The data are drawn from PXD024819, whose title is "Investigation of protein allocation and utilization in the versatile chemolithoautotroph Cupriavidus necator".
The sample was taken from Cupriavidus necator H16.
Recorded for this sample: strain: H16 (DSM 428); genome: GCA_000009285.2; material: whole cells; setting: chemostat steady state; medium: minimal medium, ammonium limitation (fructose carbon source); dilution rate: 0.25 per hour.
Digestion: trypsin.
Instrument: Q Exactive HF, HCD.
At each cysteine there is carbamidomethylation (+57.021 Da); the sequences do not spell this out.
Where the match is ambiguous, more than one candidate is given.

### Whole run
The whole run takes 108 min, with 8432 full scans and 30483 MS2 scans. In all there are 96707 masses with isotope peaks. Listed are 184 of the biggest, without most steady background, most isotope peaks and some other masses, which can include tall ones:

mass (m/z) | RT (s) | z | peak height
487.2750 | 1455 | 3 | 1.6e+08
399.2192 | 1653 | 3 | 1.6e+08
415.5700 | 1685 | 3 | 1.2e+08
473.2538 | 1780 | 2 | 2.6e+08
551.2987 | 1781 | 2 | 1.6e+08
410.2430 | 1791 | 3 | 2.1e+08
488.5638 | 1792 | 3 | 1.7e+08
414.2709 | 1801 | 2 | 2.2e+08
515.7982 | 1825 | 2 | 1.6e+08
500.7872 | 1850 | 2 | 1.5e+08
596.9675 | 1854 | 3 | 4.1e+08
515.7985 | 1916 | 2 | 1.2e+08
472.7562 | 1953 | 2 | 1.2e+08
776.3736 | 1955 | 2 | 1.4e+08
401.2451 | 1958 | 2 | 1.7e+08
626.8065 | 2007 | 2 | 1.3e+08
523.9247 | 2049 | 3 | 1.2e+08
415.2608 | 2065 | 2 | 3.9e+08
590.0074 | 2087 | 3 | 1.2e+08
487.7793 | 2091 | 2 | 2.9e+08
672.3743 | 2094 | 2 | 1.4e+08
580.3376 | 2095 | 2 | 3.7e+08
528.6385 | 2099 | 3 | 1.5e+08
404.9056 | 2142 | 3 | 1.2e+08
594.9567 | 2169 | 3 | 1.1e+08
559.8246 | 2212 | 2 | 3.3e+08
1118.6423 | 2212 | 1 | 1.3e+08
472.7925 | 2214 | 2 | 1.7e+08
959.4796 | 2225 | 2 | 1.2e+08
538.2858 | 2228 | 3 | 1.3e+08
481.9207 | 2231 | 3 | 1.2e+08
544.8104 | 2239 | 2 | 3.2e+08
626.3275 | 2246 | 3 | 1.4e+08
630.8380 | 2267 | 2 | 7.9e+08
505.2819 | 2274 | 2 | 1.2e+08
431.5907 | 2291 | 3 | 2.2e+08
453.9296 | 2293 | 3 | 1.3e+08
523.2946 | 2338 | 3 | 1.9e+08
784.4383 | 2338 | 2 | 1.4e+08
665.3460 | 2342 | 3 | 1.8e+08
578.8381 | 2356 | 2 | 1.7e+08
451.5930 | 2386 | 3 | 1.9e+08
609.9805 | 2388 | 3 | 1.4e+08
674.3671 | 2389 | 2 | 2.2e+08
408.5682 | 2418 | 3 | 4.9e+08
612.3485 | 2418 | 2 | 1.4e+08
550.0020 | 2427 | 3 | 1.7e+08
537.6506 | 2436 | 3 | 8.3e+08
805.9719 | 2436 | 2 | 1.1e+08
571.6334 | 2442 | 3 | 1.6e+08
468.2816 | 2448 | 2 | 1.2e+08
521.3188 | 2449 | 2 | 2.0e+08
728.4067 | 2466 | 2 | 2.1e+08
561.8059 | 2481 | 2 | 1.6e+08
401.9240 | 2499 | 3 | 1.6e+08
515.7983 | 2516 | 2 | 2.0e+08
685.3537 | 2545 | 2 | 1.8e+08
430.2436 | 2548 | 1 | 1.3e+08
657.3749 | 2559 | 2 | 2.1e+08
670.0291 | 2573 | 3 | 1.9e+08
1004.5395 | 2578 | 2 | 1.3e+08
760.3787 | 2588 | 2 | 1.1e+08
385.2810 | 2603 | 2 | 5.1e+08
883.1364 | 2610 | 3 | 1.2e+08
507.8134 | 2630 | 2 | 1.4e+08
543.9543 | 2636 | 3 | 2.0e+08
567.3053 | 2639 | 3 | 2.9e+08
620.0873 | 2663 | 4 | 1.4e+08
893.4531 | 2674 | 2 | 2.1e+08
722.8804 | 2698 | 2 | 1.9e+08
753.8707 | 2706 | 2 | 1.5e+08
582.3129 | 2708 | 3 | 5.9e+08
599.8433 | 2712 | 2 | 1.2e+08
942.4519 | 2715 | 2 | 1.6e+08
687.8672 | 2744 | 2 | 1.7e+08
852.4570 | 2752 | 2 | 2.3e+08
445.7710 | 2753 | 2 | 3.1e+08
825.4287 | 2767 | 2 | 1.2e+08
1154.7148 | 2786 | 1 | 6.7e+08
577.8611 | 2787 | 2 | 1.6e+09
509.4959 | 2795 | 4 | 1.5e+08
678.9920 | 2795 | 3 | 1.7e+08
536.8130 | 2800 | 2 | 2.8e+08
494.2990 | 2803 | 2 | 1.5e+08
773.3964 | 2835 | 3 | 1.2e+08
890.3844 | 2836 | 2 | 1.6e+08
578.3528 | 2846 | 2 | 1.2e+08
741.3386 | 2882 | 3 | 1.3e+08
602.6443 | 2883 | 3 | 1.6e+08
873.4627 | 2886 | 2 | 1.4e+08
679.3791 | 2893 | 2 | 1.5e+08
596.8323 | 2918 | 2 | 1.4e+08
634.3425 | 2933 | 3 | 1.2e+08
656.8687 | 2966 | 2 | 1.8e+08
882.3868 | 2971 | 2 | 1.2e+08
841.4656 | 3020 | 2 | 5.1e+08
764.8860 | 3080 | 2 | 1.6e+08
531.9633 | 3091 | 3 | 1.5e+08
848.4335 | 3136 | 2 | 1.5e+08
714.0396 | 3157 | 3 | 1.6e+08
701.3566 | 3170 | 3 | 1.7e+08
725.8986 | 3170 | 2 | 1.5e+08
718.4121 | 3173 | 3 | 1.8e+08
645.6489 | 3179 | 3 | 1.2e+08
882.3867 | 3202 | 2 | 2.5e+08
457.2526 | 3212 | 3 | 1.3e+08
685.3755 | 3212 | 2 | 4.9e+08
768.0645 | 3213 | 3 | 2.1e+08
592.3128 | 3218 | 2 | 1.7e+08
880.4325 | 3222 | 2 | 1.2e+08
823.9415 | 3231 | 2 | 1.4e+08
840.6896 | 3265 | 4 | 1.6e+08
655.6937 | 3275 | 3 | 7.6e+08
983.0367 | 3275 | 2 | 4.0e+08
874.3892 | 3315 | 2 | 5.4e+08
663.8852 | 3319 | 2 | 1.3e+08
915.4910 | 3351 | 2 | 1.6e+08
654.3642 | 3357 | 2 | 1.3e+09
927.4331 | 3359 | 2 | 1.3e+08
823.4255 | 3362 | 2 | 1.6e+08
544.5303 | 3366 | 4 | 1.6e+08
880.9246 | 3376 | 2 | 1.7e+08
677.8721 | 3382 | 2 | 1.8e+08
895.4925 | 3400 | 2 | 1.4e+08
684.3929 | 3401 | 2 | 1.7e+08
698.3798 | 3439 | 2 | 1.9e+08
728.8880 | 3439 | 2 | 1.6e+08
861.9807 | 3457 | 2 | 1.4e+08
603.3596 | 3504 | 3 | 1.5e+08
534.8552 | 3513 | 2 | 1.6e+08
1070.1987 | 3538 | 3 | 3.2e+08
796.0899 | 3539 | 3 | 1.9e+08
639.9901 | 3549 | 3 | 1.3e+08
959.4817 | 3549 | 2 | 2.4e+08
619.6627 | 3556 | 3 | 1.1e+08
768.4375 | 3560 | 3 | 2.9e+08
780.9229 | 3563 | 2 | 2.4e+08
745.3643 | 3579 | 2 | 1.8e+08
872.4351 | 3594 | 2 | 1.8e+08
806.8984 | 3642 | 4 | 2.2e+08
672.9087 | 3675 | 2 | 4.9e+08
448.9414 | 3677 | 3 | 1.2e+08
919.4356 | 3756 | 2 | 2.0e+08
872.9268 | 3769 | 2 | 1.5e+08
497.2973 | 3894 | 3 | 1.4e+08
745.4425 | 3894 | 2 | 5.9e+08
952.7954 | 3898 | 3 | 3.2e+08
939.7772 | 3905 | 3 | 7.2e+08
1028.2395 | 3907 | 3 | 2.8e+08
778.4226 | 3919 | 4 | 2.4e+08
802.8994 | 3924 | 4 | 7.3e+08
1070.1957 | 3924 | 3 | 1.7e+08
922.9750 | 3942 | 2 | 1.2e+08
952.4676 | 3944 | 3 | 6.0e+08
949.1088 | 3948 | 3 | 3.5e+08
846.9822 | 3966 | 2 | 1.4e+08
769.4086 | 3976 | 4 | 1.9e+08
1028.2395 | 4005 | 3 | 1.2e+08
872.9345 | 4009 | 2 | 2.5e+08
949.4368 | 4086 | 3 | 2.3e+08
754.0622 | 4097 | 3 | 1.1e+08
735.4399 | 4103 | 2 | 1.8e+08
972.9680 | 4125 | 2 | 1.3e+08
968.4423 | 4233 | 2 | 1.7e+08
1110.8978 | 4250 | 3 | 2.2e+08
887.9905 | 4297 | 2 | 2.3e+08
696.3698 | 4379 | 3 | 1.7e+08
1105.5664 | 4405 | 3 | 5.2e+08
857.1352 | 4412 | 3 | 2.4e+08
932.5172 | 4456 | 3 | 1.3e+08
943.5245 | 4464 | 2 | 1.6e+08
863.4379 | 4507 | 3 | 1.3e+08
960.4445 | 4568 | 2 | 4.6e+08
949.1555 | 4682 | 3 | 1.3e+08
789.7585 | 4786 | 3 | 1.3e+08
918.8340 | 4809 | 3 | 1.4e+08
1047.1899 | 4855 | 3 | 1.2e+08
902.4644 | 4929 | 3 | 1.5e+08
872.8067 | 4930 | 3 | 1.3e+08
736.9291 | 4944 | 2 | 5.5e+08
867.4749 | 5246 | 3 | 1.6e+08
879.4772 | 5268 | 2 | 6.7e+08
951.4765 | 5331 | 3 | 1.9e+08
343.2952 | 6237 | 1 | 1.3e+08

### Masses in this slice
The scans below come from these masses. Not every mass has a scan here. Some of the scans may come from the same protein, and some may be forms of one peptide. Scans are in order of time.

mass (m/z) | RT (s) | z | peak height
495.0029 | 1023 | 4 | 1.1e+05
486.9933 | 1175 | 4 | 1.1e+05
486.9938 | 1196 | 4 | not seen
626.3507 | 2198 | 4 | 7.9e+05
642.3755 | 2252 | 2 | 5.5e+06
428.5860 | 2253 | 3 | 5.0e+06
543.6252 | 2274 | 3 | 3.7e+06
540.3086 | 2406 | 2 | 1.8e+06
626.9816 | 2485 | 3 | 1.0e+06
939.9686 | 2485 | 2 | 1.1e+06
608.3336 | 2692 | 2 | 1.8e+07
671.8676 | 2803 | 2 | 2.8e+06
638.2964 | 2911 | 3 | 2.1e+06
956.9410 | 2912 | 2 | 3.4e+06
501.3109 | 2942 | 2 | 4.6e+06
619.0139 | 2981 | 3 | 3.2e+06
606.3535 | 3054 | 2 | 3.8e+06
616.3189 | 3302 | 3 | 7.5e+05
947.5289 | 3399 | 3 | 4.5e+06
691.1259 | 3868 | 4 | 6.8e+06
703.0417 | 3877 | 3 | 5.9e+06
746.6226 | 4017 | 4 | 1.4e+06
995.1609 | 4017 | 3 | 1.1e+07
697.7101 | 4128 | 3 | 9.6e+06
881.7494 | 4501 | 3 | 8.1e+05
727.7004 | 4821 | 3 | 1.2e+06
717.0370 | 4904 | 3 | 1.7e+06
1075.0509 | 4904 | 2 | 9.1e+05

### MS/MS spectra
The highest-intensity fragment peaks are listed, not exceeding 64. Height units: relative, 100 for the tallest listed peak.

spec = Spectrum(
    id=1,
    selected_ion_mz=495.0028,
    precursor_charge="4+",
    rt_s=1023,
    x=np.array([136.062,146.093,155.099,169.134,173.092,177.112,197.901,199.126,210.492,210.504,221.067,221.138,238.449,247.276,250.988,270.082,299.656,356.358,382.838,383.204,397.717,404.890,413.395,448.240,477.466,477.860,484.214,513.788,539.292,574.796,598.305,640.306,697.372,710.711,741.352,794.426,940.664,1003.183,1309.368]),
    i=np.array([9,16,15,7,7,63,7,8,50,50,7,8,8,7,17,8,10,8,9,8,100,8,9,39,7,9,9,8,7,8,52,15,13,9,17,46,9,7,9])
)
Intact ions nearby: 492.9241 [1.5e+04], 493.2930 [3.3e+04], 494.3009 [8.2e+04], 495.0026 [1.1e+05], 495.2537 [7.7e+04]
Annotated peaks: none made
Putative peptide: no confident match

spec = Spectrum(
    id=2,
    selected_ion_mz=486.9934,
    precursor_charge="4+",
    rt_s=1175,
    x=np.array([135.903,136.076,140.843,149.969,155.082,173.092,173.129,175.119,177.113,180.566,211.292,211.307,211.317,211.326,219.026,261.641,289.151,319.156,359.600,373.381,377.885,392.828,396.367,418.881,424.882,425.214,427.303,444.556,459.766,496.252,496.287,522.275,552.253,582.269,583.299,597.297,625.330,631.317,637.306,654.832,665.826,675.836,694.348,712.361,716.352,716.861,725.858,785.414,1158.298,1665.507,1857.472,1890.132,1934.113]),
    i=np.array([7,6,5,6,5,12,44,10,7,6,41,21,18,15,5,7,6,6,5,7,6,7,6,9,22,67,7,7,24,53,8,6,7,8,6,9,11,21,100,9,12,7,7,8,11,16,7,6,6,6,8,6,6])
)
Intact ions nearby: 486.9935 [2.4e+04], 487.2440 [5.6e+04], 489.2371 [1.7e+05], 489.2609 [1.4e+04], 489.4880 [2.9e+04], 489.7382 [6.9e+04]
Annotated peaks: 136.08 = imm Y; 155.08 = TA-H2O internal; 173.09 = TA internal; 175.12 = y1; 261.64 = b4++; 319.16 = b5++; 425.21 = y3; 496.25 = y4; 496.29 = PRLE internal; 522.28 = b4; 597.30 = y5; 625.33 = PRLEE internal; 631.32 = b10++; 637.31 = b5; 654.83 = y11++; 665.83 = b11-H2O++; 712.36 = PRLEES internal; 716.35 = b6-H2O
Putative peptide: LRHDDPRLEESTASYR
Conf.: probable

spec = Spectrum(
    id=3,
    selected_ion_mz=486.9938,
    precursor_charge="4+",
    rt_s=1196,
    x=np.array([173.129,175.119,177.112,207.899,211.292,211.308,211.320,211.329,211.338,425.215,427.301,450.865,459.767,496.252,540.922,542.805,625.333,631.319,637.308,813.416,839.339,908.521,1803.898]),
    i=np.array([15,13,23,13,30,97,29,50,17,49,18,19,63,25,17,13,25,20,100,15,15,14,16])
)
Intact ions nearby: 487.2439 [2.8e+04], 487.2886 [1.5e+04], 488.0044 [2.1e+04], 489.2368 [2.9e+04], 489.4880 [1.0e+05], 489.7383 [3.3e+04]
The same precursor as scan 2 and at about the same time. The peaks in common include that scan's b5, b10++, y1, y3 and y4.
Annotated peaks: 175.12 = y1; 425.22 = y3; 496.25 = y4; 625.33 = PRLEE internal; 631.32 = b10++; 637.31 = b5
Putative peptide: LRHDDPRLEESTASYR
Conf.: probable

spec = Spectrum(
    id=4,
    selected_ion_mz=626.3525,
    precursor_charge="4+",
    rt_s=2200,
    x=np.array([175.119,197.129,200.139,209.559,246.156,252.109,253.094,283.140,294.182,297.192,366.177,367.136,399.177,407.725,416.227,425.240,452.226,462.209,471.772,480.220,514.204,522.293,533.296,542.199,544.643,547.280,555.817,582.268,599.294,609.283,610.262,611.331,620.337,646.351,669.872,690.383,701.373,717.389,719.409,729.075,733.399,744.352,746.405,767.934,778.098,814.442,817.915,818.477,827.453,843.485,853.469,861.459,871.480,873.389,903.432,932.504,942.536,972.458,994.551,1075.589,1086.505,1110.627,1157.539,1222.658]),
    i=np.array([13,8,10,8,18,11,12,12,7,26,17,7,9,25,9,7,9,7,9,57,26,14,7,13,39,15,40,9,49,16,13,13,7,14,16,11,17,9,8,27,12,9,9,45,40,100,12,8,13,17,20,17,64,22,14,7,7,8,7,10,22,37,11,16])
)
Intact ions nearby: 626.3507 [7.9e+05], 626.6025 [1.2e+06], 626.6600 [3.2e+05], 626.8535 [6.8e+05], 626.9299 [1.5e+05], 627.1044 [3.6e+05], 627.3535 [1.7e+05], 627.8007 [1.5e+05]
Annotated peaks: 175.12 = y1; 197.13 = PV internal; 200.14 = AK internal; 246.16 = y2; 294.18 = PPV internal; 297.19 = PAK internal; 407.73 = y8++; 425.24 = PVVE internal; 471.77 = y9++; 522.29 = PPVVE internal; 533.30 = b11++; 544.64 = y16+++; 547.28 = y5; 555.82 = y11++; 611.33 = y12-H2O++; 620.34 = y12++; 646.35 = y6; 669.87 = y13++; 717.39 = y7; 719.41 = y14++; 729.08 = y22+++; 767.93 = y15++; 778.10 = y23+++; 814.44 = y8; 843.49 = a9; 853.47 = b9-H2O; 871.48 = b9; 942.54 = y9; 1110.63 = y11
Putative peptide: GLFGARPATPPVVEPAKPAVATEAR
Conf.: secure

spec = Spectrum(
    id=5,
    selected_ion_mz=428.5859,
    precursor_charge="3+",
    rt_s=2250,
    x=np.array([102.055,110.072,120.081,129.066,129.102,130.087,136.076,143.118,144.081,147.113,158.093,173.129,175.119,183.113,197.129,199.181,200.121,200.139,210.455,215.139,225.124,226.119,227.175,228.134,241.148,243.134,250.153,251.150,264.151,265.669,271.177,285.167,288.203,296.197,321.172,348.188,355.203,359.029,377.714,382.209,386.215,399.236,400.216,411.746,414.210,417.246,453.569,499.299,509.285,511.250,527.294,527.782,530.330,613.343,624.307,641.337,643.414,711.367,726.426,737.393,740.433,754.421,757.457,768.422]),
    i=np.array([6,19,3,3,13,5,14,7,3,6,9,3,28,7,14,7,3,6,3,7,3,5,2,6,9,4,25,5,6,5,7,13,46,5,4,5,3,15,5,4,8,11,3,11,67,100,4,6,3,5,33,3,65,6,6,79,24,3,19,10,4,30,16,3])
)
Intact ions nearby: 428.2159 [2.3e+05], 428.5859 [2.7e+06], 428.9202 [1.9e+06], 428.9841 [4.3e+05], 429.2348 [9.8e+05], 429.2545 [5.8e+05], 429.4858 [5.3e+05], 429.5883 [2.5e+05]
Annotated peaks: 102.06 = imm E; 158.09 = y1-NH3; 175.12 = y1; 199.18 = LI-CO internal; 200.12 = y3-H2O++; 200.14 = IN-CO internal; 215.14 = EI-CO internal; 225.12 = EI-H2O internal; 227.18 = LI internal; 228.13 = IN internal; 243.13 = EI internal; 264.15 = b4++; 265.67 = y4++; 271.18 = y2-NH3; 285.17 = b2; 288.20 = y2; 321.17 = b5++; 377.71 = b6++; 386.22 = a3; 399.24 = y3-H2O; 400.22 = y3-NH3; 414.21 = b3; 417.25 = y3; 499.30 = a4; 509.29 = b4-H2O; 527.29 = b4; 530.33 = y4; 613.34 = a5; 624.31 = b5-NH3; 641.34 = b5; 643.41 = y5; 726.43 = a6; 737.39 = b6-NH3; 740.43 = y6-NH3; 754.42 = b6; 757.46 = y6
Putative peptide: RQEINLIELR
Conf.: secure

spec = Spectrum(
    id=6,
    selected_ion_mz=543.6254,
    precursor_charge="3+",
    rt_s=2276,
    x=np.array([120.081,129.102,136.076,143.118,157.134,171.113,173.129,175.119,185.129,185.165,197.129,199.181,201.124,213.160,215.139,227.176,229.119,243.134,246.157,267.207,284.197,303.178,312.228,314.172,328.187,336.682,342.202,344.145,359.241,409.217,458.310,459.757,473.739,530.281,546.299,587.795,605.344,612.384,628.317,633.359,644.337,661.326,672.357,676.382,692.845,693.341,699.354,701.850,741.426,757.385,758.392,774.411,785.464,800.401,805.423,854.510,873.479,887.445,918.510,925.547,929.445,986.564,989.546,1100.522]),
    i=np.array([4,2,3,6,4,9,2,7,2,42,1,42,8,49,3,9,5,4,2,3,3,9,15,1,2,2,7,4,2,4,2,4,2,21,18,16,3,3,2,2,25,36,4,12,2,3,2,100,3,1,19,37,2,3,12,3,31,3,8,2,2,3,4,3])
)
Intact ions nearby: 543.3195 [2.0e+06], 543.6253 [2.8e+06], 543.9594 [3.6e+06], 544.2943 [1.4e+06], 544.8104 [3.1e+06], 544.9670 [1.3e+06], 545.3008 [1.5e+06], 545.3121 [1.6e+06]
Annotated peaks: 175.12 = y1; 199.18 = a2; 201.12 = ID-CO internal; 215.14 = IE-CO internal; 227.18 = b2; 229.12 = ID internal; 243.13 = IE internal; 303.18 = y2; 314.17 = y5-H2O++; 342.20 = b3; 344.15 = DID internal; 409.22 = y7++; 473.74 = y8++; 530.28 = y9++; 587.80 = y10++; 628.32 = y5-NH3; 644.34 = y11++; 692.85 = y12-H2O++; 693.34 = y12-NH3++; 699.35 = y6-NH3; 701.85 = y12++; 758.39 = y13++; 800.40 = y7-NH3; 929.45 = y8-NH3
Putative peptide: LIDIDIETAGREQR
Conf.: secure
Probable co-eluting peptide: VLVIDGGGSLR/2 at m/z 543.32, with 213.16 = b2; 312.23 = b3; 546.30 = y6; 661.33 = y7; 774.41 = y8; 873.48 = y9; 986.56 = y10

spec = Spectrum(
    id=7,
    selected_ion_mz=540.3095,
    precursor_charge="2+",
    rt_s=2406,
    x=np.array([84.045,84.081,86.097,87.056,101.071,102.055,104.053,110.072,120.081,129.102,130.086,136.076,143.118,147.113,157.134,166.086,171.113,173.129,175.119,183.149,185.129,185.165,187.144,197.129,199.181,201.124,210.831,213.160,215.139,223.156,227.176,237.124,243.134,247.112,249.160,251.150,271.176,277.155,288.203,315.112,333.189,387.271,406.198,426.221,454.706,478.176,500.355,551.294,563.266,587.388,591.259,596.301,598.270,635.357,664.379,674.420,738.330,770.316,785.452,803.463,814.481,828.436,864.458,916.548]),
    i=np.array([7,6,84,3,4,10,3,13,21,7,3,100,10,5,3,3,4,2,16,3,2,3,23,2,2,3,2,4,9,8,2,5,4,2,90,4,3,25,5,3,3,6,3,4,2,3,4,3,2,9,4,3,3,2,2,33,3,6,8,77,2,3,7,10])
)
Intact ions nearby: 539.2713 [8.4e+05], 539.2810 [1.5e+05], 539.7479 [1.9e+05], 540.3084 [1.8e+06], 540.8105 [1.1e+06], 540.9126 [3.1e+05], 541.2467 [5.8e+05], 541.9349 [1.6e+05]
Annotated peaks: 84.05 = imm E-H2O; 86.10 = imm L/I; 102.06 = imm E; 136.08 = imm Y; 173.13 = SL-CO internal; 175.12 = y1; 185.17 = LV-CO internal; 201.12 = SL internal; 213.16 = LV internal; 215.14 = LE-CO internal; 243.13 = LE internal; 249.16 = a2; 271.18 = y2-NH3; 277.16 = b2; 288.20 = y2; 387.27 = y3; 406.20 = b3; 500.36 = y4; 587.39 = y5; 674.42 = y6; 785.45 = y7-H2O; 803.46 = y7; 916.55 = y8
Putative peptide: YLESSLVIR
Conf.: secure

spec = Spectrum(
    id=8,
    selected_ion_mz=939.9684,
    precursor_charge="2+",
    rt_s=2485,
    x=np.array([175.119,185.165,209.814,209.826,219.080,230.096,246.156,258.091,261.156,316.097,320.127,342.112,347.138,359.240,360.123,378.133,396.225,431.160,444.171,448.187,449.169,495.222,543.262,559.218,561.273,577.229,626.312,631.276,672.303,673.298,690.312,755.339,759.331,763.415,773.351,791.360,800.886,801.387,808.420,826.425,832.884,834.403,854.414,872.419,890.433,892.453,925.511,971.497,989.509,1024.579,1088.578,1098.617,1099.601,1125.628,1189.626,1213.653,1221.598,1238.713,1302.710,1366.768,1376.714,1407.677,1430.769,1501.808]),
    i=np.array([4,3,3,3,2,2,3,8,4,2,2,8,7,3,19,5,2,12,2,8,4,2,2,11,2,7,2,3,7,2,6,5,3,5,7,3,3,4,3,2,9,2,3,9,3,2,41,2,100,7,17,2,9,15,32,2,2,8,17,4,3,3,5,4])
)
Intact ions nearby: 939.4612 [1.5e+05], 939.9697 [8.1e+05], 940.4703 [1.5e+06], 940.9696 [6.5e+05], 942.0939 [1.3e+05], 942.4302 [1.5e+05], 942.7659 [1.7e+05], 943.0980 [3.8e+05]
Annotated peaks: 175.12 = y1; 219.08 = M(+15.99)A internal; 246.16 = y2; 320.13 = TM(+15.99)A internal; 347.14 = M(+15.99)AQ internal; 359.24 = y3; 360.12 = b3-H2O; 378.13 = b3; 431.16 = b4-H2O; 448.19 = TM(+15.99)AQ internal; 449.17 = b4; 559.22 = b5-H2O; 577.23 = b5; 626.31 = b6-CH4SO; 631.28 = PEGM(+15.99)SI internal; 672.30 = b6-H2O; 690.31 = b6; 763.42 = y7; 773.35 = b7-H2O; 791.36 = b7; 872.42 = b8-H2O; 890.43 = b8; 892.45 = y8; 925.51 = y9-CH4SO; 971.50 = y9-H2O; 989.51 = y9; 1024.58 = y10-CH4SO; 1088.58 = y10; 1125.63 = y11-CH4SO; 1189.63 = y11; 1238.71 = y12-CH4SO; 1302.71 = y12; 1366.77 = y13-CH4SO; 1430.77 = y13; 1501.81 = y14
Putative peptide: ETM(+15.99)AQLTVPEGM(+15.99)SIIAR
Conf.: secure

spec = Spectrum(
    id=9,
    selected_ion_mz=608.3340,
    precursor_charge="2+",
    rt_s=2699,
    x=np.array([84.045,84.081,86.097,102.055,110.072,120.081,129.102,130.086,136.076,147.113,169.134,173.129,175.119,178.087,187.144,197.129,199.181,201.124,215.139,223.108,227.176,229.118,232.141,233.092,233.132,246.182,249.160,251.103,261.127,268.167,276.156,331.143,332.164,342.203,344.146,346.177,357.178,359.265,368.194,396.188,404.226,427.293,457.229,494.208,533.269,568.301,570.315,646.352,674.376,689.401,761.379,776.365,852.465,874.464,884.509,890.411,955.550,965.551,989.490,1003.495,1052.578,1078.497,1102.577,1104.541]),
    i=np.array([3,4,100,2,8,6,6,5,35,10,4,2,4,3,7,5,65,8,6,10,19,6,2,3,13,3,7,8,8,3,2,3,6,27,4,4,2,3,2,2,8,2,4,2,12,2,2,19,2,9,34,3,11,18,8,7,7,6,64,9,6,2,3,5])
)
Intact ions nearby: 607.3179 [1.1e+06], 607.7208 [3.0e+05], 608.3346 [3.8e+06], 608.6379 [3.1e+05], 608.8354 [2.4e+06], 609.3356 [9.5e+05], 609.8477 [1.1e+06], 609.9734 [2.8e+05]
Against scan 6, the neutral mass is about 413.20 Da lighter. Shared peaks include that scan's b2, b3 and y1.
Annotated peaks: 84.05 = imm E-H2O; 86.10 = imm L/I; 102.06 = imm E; 175.12 = y1; 199.18 = a2; 201.12 = ID-CO internal; 227.18 = b2; 229.12 = ID internal; 232.14 = y2; 342.20 = b3; 344.15 = DID internal; 404.23 = y4; 457.23 = IDID internal; 533.27 = y5; 570.32 = b5; 646.35 = y6; 761.38 = y7; 874.46 = y8; 989.49 = y9; 1102.58 = y10
Putative peptide: LIDIDIETAGR
Conf.: secure
Probable co-eluting peptide: YSLYCAVIVK/2 at m/z 608.33, with 147.11 = y1; 246.18 = y2; 251.10 = b2; 359.27 = y3; 689.40 = y6; 852.47 = y7; 965.55 = y8; 1052.58 = y9

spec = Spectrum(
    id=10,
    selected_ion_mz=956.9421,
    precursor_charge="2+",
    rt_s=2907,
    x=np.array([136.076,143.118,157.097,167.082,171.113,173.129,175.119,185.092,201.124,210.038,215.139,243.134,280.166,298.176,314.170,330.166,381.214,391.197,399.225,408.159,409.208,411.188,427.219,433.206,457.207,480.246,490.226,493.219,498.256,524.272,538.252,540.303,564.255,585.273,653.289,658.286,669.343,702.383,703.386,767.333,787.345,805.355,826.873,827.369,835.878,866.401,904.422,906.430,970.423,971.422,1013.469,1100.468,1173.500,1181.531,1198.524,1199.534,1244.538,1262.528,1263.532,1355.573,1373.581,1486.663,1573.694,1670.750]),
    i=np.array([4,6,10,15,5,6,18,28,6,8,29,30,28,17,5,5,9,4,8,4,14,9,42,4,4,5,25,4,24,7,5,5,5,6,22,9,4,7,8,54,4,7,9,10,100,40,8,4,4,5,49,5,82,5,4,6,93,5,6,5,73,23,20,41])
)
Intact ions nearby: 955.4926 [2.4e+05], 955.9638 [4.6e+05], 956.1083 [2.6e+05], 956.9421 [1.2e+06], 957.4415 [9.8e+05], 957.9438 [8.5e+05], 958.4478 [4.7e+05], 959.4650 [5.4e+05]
Annotated peaks: 136.08 = imm Y; 157.10 = PS-CO internal; 167.08 = PS-H2O internal; 173.13 = SL-CO internal; 175.12 = y1; 185.09 = PS internal; 201.12 = SL internal; 215.14 = a2; 243.13 = b2; 280.17 = PSL-H2O internal; 298.18 = PSL internal; 314.17 = LEA internal; 330.17 = SLE internal; 399.23 = a4; 409.21 = b4-H2O; 427.22 = b4; 433.21 = y3; 490.23 = y4; 498.26 = PSLEA internal; 540.30 = b5; 653.29 = y5; 658.29 = PSLEAC internal; 669.34 = b6; 767.33 = y6; 787.35 = y13++; 826.87 = y14-H2O++; 827.37 = y14-NH3++; 835.88 = y14++; 866.40 = y7; 1013.47 = y8; 1173.50 = y9; 1244.54 = y10; 1355.57 = y11-H2O; 1373.58 = y11; 1486.66 = y12; 1573.69 = y13; 1670.75 = y14
Putative peptide: IEPSLEACFVNYGEER
Conf.: secure
Probable co-eluting peptide: AVSDFEYEFQMAGM(+15.99)NR/2 at m/z 955.91, with 171.11 = b2; 493.22 = y4; 564.26 = y5; 970.42 = y8; 1262.53 = y10

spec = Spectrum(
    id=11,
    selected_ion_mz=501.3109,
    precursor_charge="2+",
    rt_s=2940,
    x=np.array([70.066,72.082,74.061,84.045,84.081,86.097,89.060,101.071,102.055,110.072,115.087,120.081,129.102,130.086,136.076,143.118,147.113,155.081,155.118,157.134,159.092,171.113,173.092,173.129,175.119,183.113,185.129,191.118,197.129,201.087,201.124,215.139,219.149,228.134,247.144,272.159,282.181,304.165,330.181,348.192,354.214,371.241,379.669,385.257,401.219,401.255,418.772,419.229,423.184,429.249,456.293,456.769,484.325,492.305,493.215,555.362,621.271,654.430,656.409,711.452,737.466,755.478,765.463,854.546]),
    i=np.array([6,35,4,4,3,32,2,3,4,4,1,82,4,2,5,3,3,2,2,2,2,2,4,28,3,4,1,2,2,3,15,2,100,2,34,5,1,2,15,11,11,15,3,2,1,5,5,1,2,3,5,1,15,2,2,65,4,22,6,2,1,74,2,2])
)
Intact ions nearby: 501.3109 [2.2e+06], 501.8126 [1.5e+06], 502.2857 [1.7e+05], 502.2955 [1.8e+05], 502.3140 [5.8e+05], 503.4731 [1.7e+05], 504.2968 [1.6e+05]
Annotated peaks: none made
Putative peptide: no confident match

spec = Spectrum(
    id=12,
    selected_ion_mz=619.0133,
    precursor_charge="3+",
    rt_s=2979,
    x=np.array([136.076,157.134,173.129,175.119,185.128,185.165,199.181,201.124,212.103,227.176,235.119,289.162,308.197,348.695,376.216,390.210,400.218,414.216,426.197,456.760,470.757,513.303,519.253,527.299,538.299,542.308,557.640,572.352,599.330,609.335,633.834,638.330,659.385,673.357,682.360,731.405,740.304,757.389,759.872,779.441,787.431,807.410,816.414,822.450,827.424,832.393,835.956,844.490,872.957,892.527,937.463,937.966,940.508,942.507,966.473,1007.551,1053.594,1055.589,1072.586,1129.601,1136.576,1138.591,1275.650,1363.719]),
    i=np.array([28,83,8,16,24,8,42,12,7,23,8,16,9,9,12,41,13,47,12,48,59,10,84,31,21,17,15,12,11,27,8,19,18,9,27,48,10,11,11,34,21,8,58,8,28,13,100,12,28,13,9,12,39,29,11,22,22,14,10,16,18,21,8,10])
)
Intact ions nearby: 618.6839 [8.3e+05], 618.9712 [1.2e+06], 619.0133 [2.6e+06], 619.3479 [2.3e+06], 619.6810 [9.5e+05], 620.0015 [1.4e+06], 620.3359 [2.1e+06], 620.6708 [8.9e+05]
Annotated peaks: 157.13 = a2; 175.12 = y1; 185.13 = b2; 289.16 = y3; 308.20 = LPP internal; 390.21 = y4; 519.25 = y5; 542.31 = PPLPH internal; 557.64 = y16+++; 599.33 = PPLPHG internal; 633.83 = y12++; 673.36 = y13-H2O++; 682.36 = y13++; 731.41 = y7; 787.43 = y15++; 835.96 = y16++; 844.49 = y8; 1072.59 = y10; 1129.60 = y11; 1363.72 = y13
Putative peptide: ALPPLPHGPMILVETGGR
Conf.: secure
Probable co-eluting peptide: ILLNEHMDIGLATVYR/3 at m/z 620.00, with 227.18 = b2; 538.30 = y4; 609.34 = y5; 779.44 = y7; 892.53 = y8; 966.47 = b8; 1007.55 = y9; 1136.58 = b10; 1138.59 = y10; 1275.65 = y11

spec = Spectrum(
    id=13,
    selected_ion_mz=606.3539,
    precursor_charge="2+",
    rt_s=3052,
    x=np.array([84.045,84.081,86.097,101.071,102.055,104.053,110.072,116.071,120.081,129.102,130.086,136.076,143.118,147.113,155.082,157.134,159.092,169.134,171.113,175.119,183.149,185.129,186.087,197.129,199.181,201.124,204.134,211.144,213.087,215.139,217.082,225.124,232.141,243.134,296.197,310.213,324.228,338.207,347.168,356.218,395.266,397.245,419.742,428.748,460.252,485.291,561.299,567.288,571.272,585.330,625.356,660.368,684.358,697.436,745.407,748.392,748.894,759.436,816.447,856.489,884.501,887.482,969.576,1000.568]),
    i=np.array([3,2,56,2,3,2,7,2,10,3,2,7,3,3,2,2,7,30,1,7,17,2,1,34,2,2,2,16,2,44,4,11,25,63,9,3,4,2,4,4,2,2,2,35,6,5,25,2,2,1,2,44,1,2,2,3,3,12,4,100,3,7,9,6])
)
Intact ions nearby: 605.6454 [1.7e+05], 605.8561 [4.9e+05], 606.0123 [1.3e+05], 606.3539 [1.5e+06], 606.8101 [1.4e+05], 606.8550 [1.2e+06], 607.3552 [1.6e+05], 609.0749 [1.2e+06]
Annotated peaks: 84.05 = imm E-H2O; 86.10 = imm L/I; 102.06 = a1; 169.13 = PV-CO internal; 175.12 = y1; 183.15 = LP-CO internal; 197.13 = PV internal; 201.12 = VT internal; 211.14 = LP internal; 215.14 = a2; 225.12 = b2-H2O; 232.14 = y2; 243.13 = b2; 296.20 = PVV internal; 310.21 = LPV internal; 324.23 = LLP internal; 338.21 = b3-H2O; 347.17 = y3; 356.22 = b3; 397.25 = PVVT internal; 419.74 = y8-H2O++; 428.75 = y8++; 460.25 = y4; 485.29 = y9++; 561.30 = y5; 625.36 = PVVTID internal; 660.37 = y6; 759.44 = y7; 856.49 = y8; 969.58 = y9
Putative peptide: ELLPVVTIDGR
Conf.: secure

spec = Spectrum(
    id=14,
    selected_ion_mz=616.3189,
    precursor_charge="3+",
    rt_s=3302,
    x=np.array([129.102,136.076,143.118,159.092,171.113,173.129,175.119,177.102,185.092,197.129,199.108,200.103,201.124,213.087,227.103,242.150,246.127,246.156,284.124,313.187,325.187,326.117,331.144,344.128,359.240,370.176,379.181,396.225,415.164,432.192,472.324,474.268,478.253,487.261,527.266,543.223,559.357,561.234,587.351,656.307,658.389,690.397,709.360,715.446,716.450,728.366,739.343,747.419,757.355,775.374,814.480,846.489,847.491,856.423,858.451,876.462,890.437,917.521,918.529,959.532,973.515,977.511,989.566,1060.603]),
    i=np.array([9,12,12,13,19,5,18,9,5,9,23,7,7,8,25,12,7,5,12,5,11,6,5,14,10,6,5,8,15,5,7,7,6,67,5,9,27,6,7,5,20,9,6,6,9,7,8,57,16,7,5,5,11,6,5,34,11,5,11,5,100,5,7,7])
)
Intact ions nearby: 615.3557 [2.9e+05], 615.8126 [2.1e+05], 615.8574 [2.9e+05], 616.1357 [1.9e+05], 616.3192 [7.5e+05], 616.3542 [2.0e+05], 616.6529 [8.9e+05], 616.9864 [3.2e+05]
Relative to scan 8, this peptide measures about 31.99 Da lighter. Recurring here: that scan's y1, y2 and y3.
Annotated peaks: 173.13 = TV-CO internal; 175.12 = y1; 197.13 = VP internal; 199.11 = PE-CO internal; 200.10 = AQ internal; 201.12 = TV internal; 213.09 = b2-H2O; 227.10 = PE internal; 246.16 = y2; 284.12 = PEG internal; 331.14 = MAQ internal; 344.13 = b3-H2O; 359.24 = y3; 415.16 = b4-H2O; 432.19 = TMAQ internal; 472.32 = y4; 478.25 = y9-H2O++; 487.26 = y9++; 543.22 = b5-H2O; 559.36 = y5; 561.23 = b5; 656.31 = b6-H2O; 690.40 = y6; 747.42 = y7; 757.36 = b7-H2O; 775.37 = b7; 856.42 = b8-H2O; 858.45 = y8-H2O; 876.46 = y8; 973.52 = y9
Putative peptide: ETMAQLTVPEGMSIIAR
Conf.: secure
Probable co-eluting peptide: VAAAAMVALLSGR/2 at m/z 615.36, with 171.11 = b2; 242.15 = b3; 313.19 = b4; 715.45 = y7; 846.49 = y8; 917.52 = y9

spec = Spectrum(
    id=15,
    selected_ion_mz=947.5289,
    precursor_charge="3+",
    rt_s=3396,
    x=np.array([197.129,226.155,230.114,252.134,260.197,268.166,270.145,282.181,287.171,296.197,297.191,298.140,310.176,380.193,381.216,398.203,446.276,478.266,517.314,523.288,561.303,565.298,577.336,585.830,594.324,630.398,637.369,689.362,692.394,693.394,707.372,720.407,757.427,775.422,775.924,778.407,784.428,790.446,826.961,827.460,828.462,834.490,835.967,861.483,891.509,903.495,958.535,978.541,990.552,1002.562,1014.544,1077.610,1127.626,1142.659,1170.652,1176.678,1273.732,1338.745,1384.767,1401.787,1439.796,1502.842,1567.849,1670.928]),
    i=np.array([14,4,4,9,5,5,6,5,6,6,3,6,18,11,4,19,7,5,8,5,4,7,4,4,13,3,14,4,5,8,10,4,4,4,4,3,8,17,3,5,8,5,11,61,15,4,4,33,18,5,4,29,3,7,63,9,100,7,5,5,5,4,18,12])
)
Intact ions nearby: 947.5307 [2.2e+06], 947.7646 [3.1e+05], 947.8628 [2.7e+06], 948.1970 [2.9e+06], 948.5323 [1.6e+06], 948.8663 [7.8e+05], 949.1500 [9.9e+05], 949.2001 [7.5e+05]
Annotated peaks: 197.13 = PV internal; 226.16 = PK internal; 230.11 = TQ internal; 252.13 = PAT-H2O internal; 260.20 = y2; 268.17 = APV internal; 270.15 = PAT internal; 296.20 = PVV internal; 297.19 = b3; 298.14 = PEA internal; 310.18 = PP(+15.99)V internal; 381.22 = VAPP(+15.99) internal; 398.20 = PATQ internal; 446.28 = y3; 478.27 = PVAPP(+15.99) internal; 517.31 = y4; 523.29 = b5; 565.30 = PEAPVA internal; 577.34 = PVAPP(+15.99)V internal; 585.83 = b12++; 594.32 = b6; 630.40 = y5; 637.37 = y12++; 692.39 = y13-H2O++; 775.42 = b16-H2O++; 775.92 = b16-H2O++ 13C; 784.43 = b16++; 790.45 = b8; 826.96 = y16-H2O++; 827.46 = y16-NH3++; 834.49 = y7; 835.97 = y16++; 861.48 = b9; 891.51 = y8; 958.54 = b10; 978.54 = y9; 990.55 = y19++; 1077.61 = y10; 1142.66 = a12; 1170.65 = b12; 1176.68 = y11; 1273.73 = y12; 1338.75 = b14; 1384.77 = y13-NH3; 1401.79 = y13; 1439.80 = b15; 1502.84 = y14; 1567.85 = b16; 1670.93 = y16
Putative peptide: APKPEAPVAPP(+15.99)VPATQPVVSGGFIAWLK
Conf.: favoured
Lower-ranked matches: APKPEAPVAP(+15.99)PVPATQPVVSGGFIAWLK (outside chance)
The doubt is over which residue is modified.

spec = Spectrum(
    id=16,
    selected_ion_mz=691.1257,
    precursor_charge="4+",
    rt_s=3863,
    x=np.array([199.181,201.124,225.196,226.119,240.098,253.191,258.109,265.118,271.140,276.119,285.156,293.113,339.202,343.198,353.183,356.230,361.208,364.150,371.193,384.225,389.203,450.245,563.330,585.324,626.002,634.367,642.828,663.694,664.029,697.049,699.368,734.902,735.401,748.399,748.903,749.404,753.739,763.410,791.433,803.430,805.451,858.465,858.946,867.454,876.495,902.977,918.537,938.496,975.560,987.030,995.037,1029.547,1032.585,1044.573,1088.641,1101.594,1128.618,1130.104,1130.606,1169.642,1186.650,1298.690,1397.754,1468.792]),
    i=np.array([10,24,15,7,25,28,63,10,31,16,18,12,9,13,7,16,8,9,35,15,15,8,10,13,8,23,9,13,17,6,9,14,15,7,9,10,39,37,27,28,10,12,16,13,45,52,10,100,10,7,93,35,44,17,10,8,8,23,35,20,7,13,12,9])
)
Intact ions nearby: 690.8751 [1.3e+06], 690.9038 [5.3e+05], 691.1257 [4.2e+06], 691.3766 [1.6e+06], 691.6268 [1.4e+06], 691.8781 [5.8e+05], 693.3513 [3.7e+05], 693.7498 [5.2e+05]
Annotated peaks: 201.12 = SL internal; 258.11 = b3-H2O; 271.14 = GNV internal; 276.12 = b3; 285.16 = LGN internal; 361.21 = a4; 371.19 = b4-H2O; 384.23 = LGNV internal; 389.20 = b4; 450.25 = y3; 563.33 = y4; 585.32 = y10++; 626.00 = y17+++; 634.37 = y5; 663.69 = y18+++; 664.03 = y18+++ 13C; 734.90 = y13++; 735.40 = y13++ 13C; 753.74 = y21+++; 763.41 = y6; 791.43 = y22+++; 803.43 = y14++; 858.95 = y15-NH3++; 867.45 = y15++; 876.50 = y7; 902.98 = y16++; 938.50 = y17++; 975.56 = y8; 995.04 = y18++; 1032.59 = y9; 1044.57 = y19++; 1101.59 = y20++; 1130.10 = y21++; 1130.61 = y21++ 13C; 1169.64 = y10; 1186.65 = y22++; 1298.69 = y11; 1397.75 = y12; 1468.79 = y13
Putative peptide: STSLLGNVLAAQHAVEHGVIEAIQFR isolated at M+1
Conf.: secure

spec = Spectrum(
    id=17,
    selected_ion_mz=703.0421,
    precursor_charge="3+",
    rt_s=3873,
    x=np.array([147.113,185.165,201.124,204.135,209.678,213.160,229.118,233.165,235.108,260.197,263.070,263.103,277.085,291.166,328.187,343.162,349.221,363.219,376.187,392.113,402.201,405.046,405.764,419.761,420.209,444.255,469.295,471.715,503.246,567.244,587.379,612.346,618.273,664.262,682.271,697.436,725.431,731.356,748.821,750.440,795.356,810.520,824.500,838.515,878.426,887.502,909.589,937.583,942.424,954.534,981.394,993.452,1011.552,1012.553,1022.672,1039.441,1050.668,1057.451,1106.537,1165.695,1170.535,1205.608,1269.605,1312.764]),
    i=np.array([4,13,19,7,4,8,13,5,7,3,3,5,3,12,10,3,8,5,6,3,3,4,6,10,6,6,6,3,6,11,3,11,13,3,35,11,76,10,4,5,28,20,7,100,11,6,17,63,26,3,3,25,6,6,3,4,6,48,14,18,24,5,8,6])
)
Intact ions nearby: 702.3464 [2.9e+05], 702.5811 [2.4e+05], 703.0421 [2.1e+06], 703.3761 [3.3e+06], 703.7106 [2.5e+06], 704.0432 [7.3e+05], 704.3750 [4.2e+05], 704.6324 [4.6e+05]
Annotated peaks: 147.11 = y1; 185.17 = IV-CO internal; 201.12 = DL-CO internal; 204.14 = y2; 213.16 = IV internal; 229.12 = DL internal; 235.11 = DF-CO internal; 263.07 = DM(+15.99) internal; 263.10 = DF internal; 277.09 = M(+15.99)E internal; 291.17 = y3; 328.19 = VID internal; 343.16 = DLGG internal; 363.22 = b7++; 376.19 = IDF internal; 392.11 = DM(+15.99)E internal; 402.20 = y4-H2O; 419.76 = b8++; 420.21 = y4; 469.30 = b9++; 471.72 = y8++; 503.25 = y5-CH4SO; 567.24 = y5; 612.35 = b6; 618.27 = y6-CH4SO; 664.26 = y6-H2O; 682.27 = y6; 697.44 = a7; 725.43 = b7; 731.36 = y7-CH4SO; 795.36 = y7; 810.52 = a8; 838.52 = b8; 878.43 = y8-CH4SO; 909.59 = a9; 937.58 = b9; 942.42 = y8; 993.45 = y9-CH4SO; 1022.67 = a10; 1039.44 = y9-H2O; 1050.67 = b10; 1057.45 = y9; 1106.54 = y10-CH4SO; 1165.70 = b11; 1170.54 = y10; 1205.61 = y11-CH4SO; 1269.61 = y11; 1312.76 = b12
Putative peptide: LRDLGGLIVIDFIDM(+15.99)ESGK
Conf.: secure

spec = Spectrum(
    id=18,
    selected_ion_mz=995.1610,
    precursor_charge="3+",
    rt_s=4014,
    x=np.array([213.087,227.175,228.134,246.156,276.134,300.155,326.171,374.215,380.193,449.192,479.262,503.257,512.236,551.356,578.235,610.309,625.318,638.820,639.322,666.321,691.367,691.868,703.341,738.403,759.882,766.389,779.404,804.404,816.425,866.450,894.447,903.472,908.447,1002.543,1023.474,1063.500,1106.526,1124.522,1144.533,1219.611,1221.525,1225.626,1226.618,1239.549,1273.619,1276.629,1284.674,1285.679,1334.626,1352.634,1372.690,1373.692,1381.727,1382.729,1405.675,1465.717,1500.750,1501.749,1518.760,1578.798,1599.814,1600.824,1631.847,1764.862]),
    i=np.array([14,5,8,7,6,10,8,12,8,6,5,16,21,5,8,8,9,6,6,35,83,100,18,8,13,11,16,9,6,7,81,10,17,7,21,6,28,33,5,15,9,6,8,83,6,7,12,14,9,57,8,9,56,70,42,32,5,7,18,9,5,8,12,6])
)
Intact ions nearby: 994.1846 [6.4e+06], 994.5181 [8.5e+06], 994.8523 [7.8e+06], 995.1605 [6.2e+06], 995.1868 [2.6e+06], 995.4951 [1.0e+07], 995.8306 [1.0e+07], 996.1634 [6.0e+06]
Annotated peaks: 213.09 = PD internal; 227.18 = IL internal; 246.16 = y2; 276.13 = FQ internal; 300.16 = IGE internal; 326.17 = PDI internal; 374.22 = y3; 503.26 = y4; 512.24 = y8++; 610.31 = b10++; 625.32 = PDIGEI internal; 638.82 = b11++; 639.32 = b11++ 13C; 666.32 = y5; 703.34 = b12++; 759.88 = b13++; 766.39 = b6; 779.40 = y6; 816.43 = b14++; 866.45 = a7; 894.45 = b7; 908.45 = y7; 1023.47 = y8; 1106.53 = b9; 1124.52 = y9; 1219.61 = b10; 1239.55 = y10; 1276.63 = b11; 1334.63 = y11-H2O; 1352.63 = y11; 1405.68 = b12; 1465.72 = y12; 1500.75 = b13-H2O; 1501.75 = b13-H2O 13C; 1518.76 = b13; 1578.80 = y13; 1631.85 = b14; 1764.86 = y15
Putative peptide: AIRDYFQPDIGEILIDTDEIYEQAR
Conf.: secure

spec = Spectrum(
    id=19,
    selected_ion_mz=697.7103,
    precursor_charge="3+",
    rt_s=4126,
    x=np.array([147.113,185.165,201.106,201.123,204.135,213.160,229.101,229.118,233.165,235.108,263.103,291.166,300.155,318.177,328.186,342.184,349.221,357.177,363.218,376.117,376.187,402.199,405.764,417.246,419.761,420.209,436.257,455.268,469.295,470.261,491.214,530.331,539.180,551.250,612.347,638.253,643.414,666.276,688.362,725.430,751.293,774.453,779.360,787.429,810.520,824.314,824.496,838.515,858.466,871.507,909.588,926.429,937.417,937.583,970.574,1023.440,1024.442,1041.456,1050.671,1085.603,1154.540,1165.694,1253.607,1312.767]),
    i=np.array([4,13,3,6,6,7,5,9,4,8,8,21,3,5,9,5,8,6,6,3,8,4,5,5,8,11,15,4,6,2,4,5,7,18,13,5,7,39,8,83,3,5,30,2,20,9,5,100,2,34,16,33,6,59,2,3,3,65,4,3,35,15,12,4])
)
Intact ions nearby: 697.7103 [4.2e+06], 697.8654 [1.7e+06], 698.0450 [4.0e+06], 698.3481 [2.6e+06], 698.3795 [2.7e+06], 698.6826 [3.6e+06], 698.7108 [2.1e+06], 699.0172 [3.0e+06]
Relative to scan 17, this peptide measures about 16.00 Da lighter. Recurring here: scan 17's b9++, b10, b11, b12, y1, y2, y3 and y4. Shifted by that mass: scan 17's y5 to 551.25, y6 to 666.28, y7 to 779.36, y8 to 926.43, y9 to 1041.46.
Annotated peaks: 147.11 = y1; 185.17 = IV-CO internal; 201.12 = DL-CO internal; 204.14 = y2; 213.16 = IV internal; 229.12 = DL internal; 291.17 = y3; 328.19 = VID internal; 363.22 = b7++; 376.12 = DME internal; 376.19 = IDF internal; 402.20 = y4-H2O; 419.76 = b8++; 420.21 = y4; 469.30 = b9++; 491.21 = DFID internal; 551.25 = y5; 612.35 = b6; 666.28 = y6; 725.43 = b7; 779.36 = y7; 810.52 = a8; 838.52 = b8; 909.59 = a9; 926.43 = y8; 937.58 = b9; 1023.44 = y9-H2O; 1024.44 = y9-H2O 13C; 1041.46 = y9; 1050.67 = b10; 1154.54 = y10; 1165.69 = b11; 1253.61 = y11; 1312.77 = b12
Putative peptide: LRDLGGLIVIDFIDMESGK
Conf.: secure
Probable co-eluting peptide: DFEM(+15.99)VGEIADVPMILVGNK/3 at m/z 698.35, with 263.10 = b2; 318.18 = y3; 417.25 = y4; 530.33 = y5; 539.18 = b4; 638.25 = b5; 643.41 = y6; 774.45 = y7; 824.31 = b7; 871.51 = y8; 970.57 = y9; 1085.60 = y10

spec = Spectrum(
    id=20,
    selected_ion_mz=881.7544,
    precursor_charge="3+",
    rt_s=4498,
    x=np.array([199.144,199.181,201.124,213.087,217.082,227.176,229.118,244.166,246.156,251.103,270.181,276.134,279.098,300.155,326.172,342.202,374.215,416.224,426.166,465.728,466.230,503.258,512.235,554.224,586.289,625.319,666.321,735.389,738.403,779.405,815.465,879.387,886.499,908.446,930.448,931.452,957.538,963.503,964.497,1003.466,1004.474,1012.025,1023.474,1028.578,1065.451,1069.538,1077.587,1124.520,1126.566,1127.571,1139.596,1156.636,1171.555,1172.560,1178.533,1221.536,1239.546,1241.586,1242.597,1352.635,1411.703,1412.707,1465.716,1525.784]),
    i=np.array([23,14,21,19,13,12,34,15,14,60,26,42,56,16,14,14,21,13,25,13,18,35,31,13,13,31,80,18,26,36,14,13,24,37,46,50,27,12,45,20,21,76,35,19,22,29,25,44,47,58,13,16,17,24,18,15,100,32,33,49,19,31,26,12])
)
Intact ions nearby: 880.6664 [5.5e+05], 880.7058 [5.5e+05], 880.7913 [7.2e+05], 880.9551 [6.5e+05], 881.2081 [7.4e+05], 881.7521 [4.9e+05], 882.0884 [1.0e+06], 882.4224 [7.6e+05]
Compared with scan 18, the neutral mass is about 340.22 Da lighter. The peaks in common include that scan's y6, y7, y8, y8++, y9, y10, y11 and y12. Shifted by that mass: scan 18's b6 to 426.17 (b3 here), b7 to 554.22 (b4 here), b10 to 879.39 (b7 here), b12 to 1065.45 (b9 here), b13 to 1178.53 (b10 here).
Annotated peaks: 246.16 = y2; 251.10 = a2; 279.10 = b2; 300.16 = IGE internal; 326.17 = PDI internal; 342.20 = LID internal; 374.22 = y3; 426.17 = b3; 503.26 = y4; 512.24 = y8++; 554.22 = b4; 625.32 = PDIGEI internal; 666.32 = y5; 779.41 = y6; 879.39 = b7; 908.45 = y7; 1023.47 = y8; 1065.45 = b9; 1124.52 = y9; 1178.53 = b10; 1221.54 = y10-H2O; 1239.55 = y10; 1352.64 = y11; 1465.72 = y12
Putative peptide: DYFQPDIGEILIDTDEIYEQAR
Conf.: secure

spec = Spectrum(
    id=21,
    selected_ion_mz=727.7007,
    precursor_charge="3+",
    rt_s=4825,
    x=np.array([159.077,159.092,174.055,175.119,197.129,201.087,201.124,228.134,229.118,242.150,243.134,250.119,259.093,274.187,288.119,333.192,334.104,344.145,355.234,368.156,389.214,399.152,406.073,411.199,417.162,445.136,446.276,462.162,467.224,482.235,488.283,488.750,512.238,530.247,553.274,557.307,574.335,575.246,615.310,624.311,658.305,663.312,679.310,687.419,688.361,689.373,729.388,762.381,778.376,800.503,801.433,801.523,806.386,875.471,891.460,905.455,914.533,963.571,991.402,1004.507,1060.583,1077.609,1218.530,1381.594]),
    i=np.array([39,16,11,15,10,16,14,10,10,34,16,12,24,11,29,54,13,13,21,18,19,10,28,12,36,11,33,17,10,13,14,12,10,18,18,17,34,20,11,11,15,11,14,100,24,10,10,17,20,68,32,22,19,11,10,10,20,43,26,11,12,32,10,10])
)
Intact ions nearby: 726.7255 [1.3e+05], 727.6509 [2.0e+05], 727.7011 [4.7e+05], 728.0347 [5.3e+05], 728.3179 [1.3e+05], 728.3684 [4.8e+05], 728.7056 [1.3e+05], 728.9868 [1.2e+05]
Annotated peaks: 159.08 = b2; 159.09 = imm W; 201.09 = AE internal; 201.12 = DL-CO internal; 228.13 = LN internal; 229.12 = DL internal; 242.15 = LQ internal; 243.13 = EL internal; 259.09 = EE internal; 288.12 = b3; 333.19 = y2; 334.10 = W(+31.99)D internal; 355.23 = LLQ internal; 399.15 = b4-H2O; 417.16 = b4; 446.28 = y3; 462.16 = QW(+31.99)D internal; 512.24 = b5-H2O; 530.25 = b5; 557.31 = y4-NH3; 574.34 = y4; 575.25 = LQW(+31.99)D internal; 658.31 = b6; 687.42 = y5; 800.50 = y6; 963.57 = y7; 991.40 = b8; 1060.58 = y8-NH3; 1077.61 = y8; 1218.53 = b10; 1381.59 = b11
Putative peptide: SAEELQW(+31.99)DLNYLLQLWK
Conf.: probable

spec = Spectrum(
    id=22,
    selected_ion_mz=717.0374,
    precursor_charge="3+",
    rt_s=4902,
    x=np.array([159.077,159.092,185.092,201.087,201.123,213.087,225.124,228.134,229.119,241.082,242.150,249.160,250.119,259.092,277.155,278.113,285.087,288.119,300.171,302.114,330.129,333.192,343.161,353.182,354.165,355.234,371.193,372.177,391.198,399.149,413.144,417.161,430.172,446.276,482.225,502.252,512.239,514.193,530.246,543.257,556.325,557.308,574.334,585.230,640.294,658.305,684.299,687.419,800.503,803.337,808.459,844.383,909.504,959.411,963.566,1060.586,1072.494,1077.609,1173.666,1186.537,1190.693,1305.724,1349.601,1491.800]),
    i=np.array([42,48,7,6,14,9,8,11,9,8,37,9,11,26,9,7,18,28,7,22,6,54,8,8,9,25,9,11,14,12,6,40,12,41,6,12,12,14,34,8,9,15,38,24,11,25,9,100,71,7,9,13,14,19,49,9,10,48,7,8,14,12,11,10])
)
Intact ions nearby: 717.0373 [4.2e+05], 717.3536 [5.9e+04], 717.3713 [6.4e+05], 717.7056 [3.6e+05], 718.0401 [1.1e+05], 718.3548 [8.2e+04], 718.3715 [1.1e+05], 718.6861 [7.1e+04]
Relative to scan 21, the neutral mass is about 31.99 Da lighter. The peaks in common include that scan's b6, y2, y3, y4, y5, y6, y7 and y8. Moved by the same mass: scan 21's b8 to 959.41, b10 to 1186.54, b11 to 1349.60.
Annotated peaks: 159.08 = b2; 159.09 = imm W; 201.09 = AE internal; 201.12 = DL-CO internal; 228.13 = LN internal; 229.12 = DL internal; 241.08 = EE-H2O internal; 242.15 = LQ internal; 249.16 = YL-CO internal; 250.12 = NY-CO internal; 259.09 = EE internal; 277.16 = YL internal; 278.11 = NY internal; 288.12 = b3; 300.17 = LW internal; 302.11 = WD internal; 330.13 = AEE internal; 333.19 = y2; 343.16 = DLN internal; 353.18 = ELQ-H2O internal; 354.17 = EEL-H2O internal; 355.23 = LLQ internal; 371.19 = ELQ internal; 372.18 = EEL internal; 391.20 = LNY internal; 399.15 = b4-H2O; 417.16 = b4; 430.17 = QWD internal; 446.28 = y3; 502.25 = a5; 512.24 = b5-H2O; 530.25 = b5; 543.26 = LQWD internal; 556.33 = y4-H2O; 557.31 = y4-NH3; 574.33 = y4; 640.29 = b6-H2O; 658.31 = b6; 687.42 = y5; 800.50 = y6; 844.38 = b7; 959.41 = b8; 963.57 = y7; 1060.59 = y8-NH3; 1072.49 = b9; 1077.61 = y8; 1173.67 = y9-NH3; 1186.54 = b10; 1190.69 = y9; 1305.72 = y10; 1349.60 = b11; 1491.80 = y11
Putative peptide: SAEELQWDLNYLLQLWK
Conf.: secure

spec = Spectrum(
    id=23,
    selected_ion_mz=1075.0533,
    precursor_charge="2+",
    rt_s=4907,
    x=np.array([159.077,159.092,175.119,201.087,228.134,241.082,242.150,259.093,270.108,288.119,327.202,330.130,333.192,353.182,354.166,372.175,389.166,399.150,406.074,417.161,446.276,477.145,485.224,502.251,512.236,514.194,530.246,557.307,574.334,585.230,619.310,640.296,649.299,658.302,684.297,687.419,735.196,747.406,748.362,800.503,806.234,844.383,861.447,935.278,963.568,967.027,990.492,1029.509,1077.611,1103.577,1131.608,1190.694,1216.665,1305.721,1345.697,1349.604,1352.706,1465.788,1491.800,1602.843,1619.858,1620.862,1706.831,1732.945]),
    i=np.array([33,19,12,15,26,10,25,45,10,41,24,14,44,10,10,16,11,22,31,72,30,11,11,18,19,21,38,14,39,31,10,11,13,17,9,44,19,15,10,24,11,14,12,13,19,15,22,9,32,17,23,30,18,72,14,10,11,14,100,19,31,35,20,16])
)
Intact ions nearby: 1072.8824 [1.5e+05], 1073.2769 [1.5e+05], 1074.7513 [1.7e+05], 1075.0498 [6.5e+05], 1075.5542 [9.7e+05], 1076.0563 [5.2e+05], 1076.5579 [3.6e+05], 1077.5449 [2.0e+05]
The same neutral mass as scan 22, at another charge and at about the same time. The peaks in common include that scan's y4, y5, y6, y7, y8, y9, y10 and y11.
Annotated peaks: 159.08 = b2; 159.09 = imm W; 201.09 = AE internal; 228.13 = LN internal; 241.08 = EE-H2O internal; 242.15 = LQ internal; 259.09 = EE internal; 270.11 = b3-H2O; 288.12 = b3; 330.13 = AEE internal; 333.19 = y2; 354.17 = EEL-H2O internal; 372.18 = EEL internal; 389.17 = a4; 399.15 = b4-H2O; 417.16 = b4; 446.28 = y3; 502.25 = a5; 512.24 = b5-H2O; 530.25 = b5; 557.31 = y4-NH3; 574.33 = y4; 640.30 = b6-H2O; 658.30 = b6; 687.42 = y5; 800.50 = y6; 844.38 = b7; 963.57 = y7; 1077.61 = y8; 1190.69 = y9; 1305.72 = y10; 1349.60 = b11; 1491.80 = y11; 1602.84 = y12-NH3; 1619.86 = y12; 1620.86 = y12 13C; 1732.95 = y13
Putative peptide: SAEELQWDLNYLLQLWK
Conf.: secure

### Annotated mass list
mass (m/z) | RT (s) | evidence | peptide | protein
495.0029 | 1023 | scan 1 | unassigned | -
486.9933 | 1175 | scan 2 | LRHDDPRLEESTASYR | cafA2
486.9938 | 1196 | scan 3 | LRHDDPRLEESTASYR | cafA2
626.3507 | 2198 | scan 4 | GLFGARPATPPVVEPAKPAVATEAR | cafA2
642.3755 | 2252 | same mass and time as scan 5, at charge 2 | RQEINLIELR | cafA2
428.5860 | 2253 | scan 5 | RQEINLIELR | cafA2
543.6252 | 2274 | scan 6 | LIDIDIETAGREQR | cafA2
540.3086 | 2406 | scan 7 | YLESSLVIR | cafA2
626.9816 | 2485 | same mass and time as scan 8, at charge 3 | ETM(+15.99)AQLTVPEGM(+15.99)SIIAR | cafA2
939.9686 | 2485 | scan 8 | ETM(+15.99)AQLTVPEGM(+15.99)SIIAR | cafA2
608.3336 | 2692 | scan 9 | LIDIDIETAGR | cafA2
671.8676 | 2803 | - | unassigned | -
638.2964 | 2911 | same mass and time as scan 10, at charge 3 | IEPSLEACFVNYGEER | cafA2
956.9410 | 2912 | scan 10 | IEPSLEACFVNYGEER | cafA2
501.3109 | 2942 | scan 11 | unassigned | -
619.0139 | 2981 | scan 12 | ALPPLPHGPMILVETGGR | cafA2
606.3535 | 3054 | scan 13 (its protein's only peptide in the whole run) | ELLPVVTIDGR | dat (rests on one peptide)
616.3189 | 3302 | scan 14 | ETMAQLTVPEGMSIIAR | cafA2
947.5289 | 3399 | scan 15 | APKPEAPVAPP(+15.99)VPATQPVVSGGFIAWLK (uncertain) | cafA2, if the peptide is right
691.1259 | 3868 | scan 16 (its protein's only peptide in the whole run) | STSLLGNVLAAQHAVEHGVIEAIQFR isolated at M+1 | dat (rests on one peptide)
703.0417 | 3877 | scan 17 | LRDLGGLIVIDFIDM(+15.99)ESGK | cafA2
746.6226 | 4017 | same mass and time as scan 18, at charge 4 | AIRDYFQPDIGEILIDTDEIYEQAR | cafA2
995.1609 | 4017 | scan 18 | AIRDYFQPDIGEILIDTDEIYEQAR | cafA2
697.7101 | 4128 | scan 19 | LRDLGGLIVIDFIDMESGK | cafA2
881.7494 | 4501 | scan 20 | DYFQPDIGEILIDTDEIYEQAR | cafA2
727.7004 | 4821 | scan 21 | SAEELQW(+31.99)DLNYLLQLWK | cafA2
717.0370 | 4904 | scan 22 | SAEELQWDLNYLLQLWK | cafA2
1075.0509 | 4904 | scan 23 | SAEELQWDLNYLLQLWK | cafA2

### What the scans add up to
- Scans 2, 3, 4, 5, 6, 7, 8, 9, 10, 12, 14, 17, 18, 19, 20, 21, 22 and 23: 13 peptides of Ribonuclease E (cafA2, Q0K8K8). These scans cover residues 24-37, 49-64, 152-168, 175-191, 207-240, 334-352, 454-463, 486-501, 579-603 and 999-1016 of its 1024 residues. Scan 15 may belong here too.
- Scans 13 and 16: 2 peptides of Aminotransferase class IV (Putative D-alanine transaminase) (dat, Q0K8R2). These scans cover residues 149-174 and 247-257 of its 282 residues.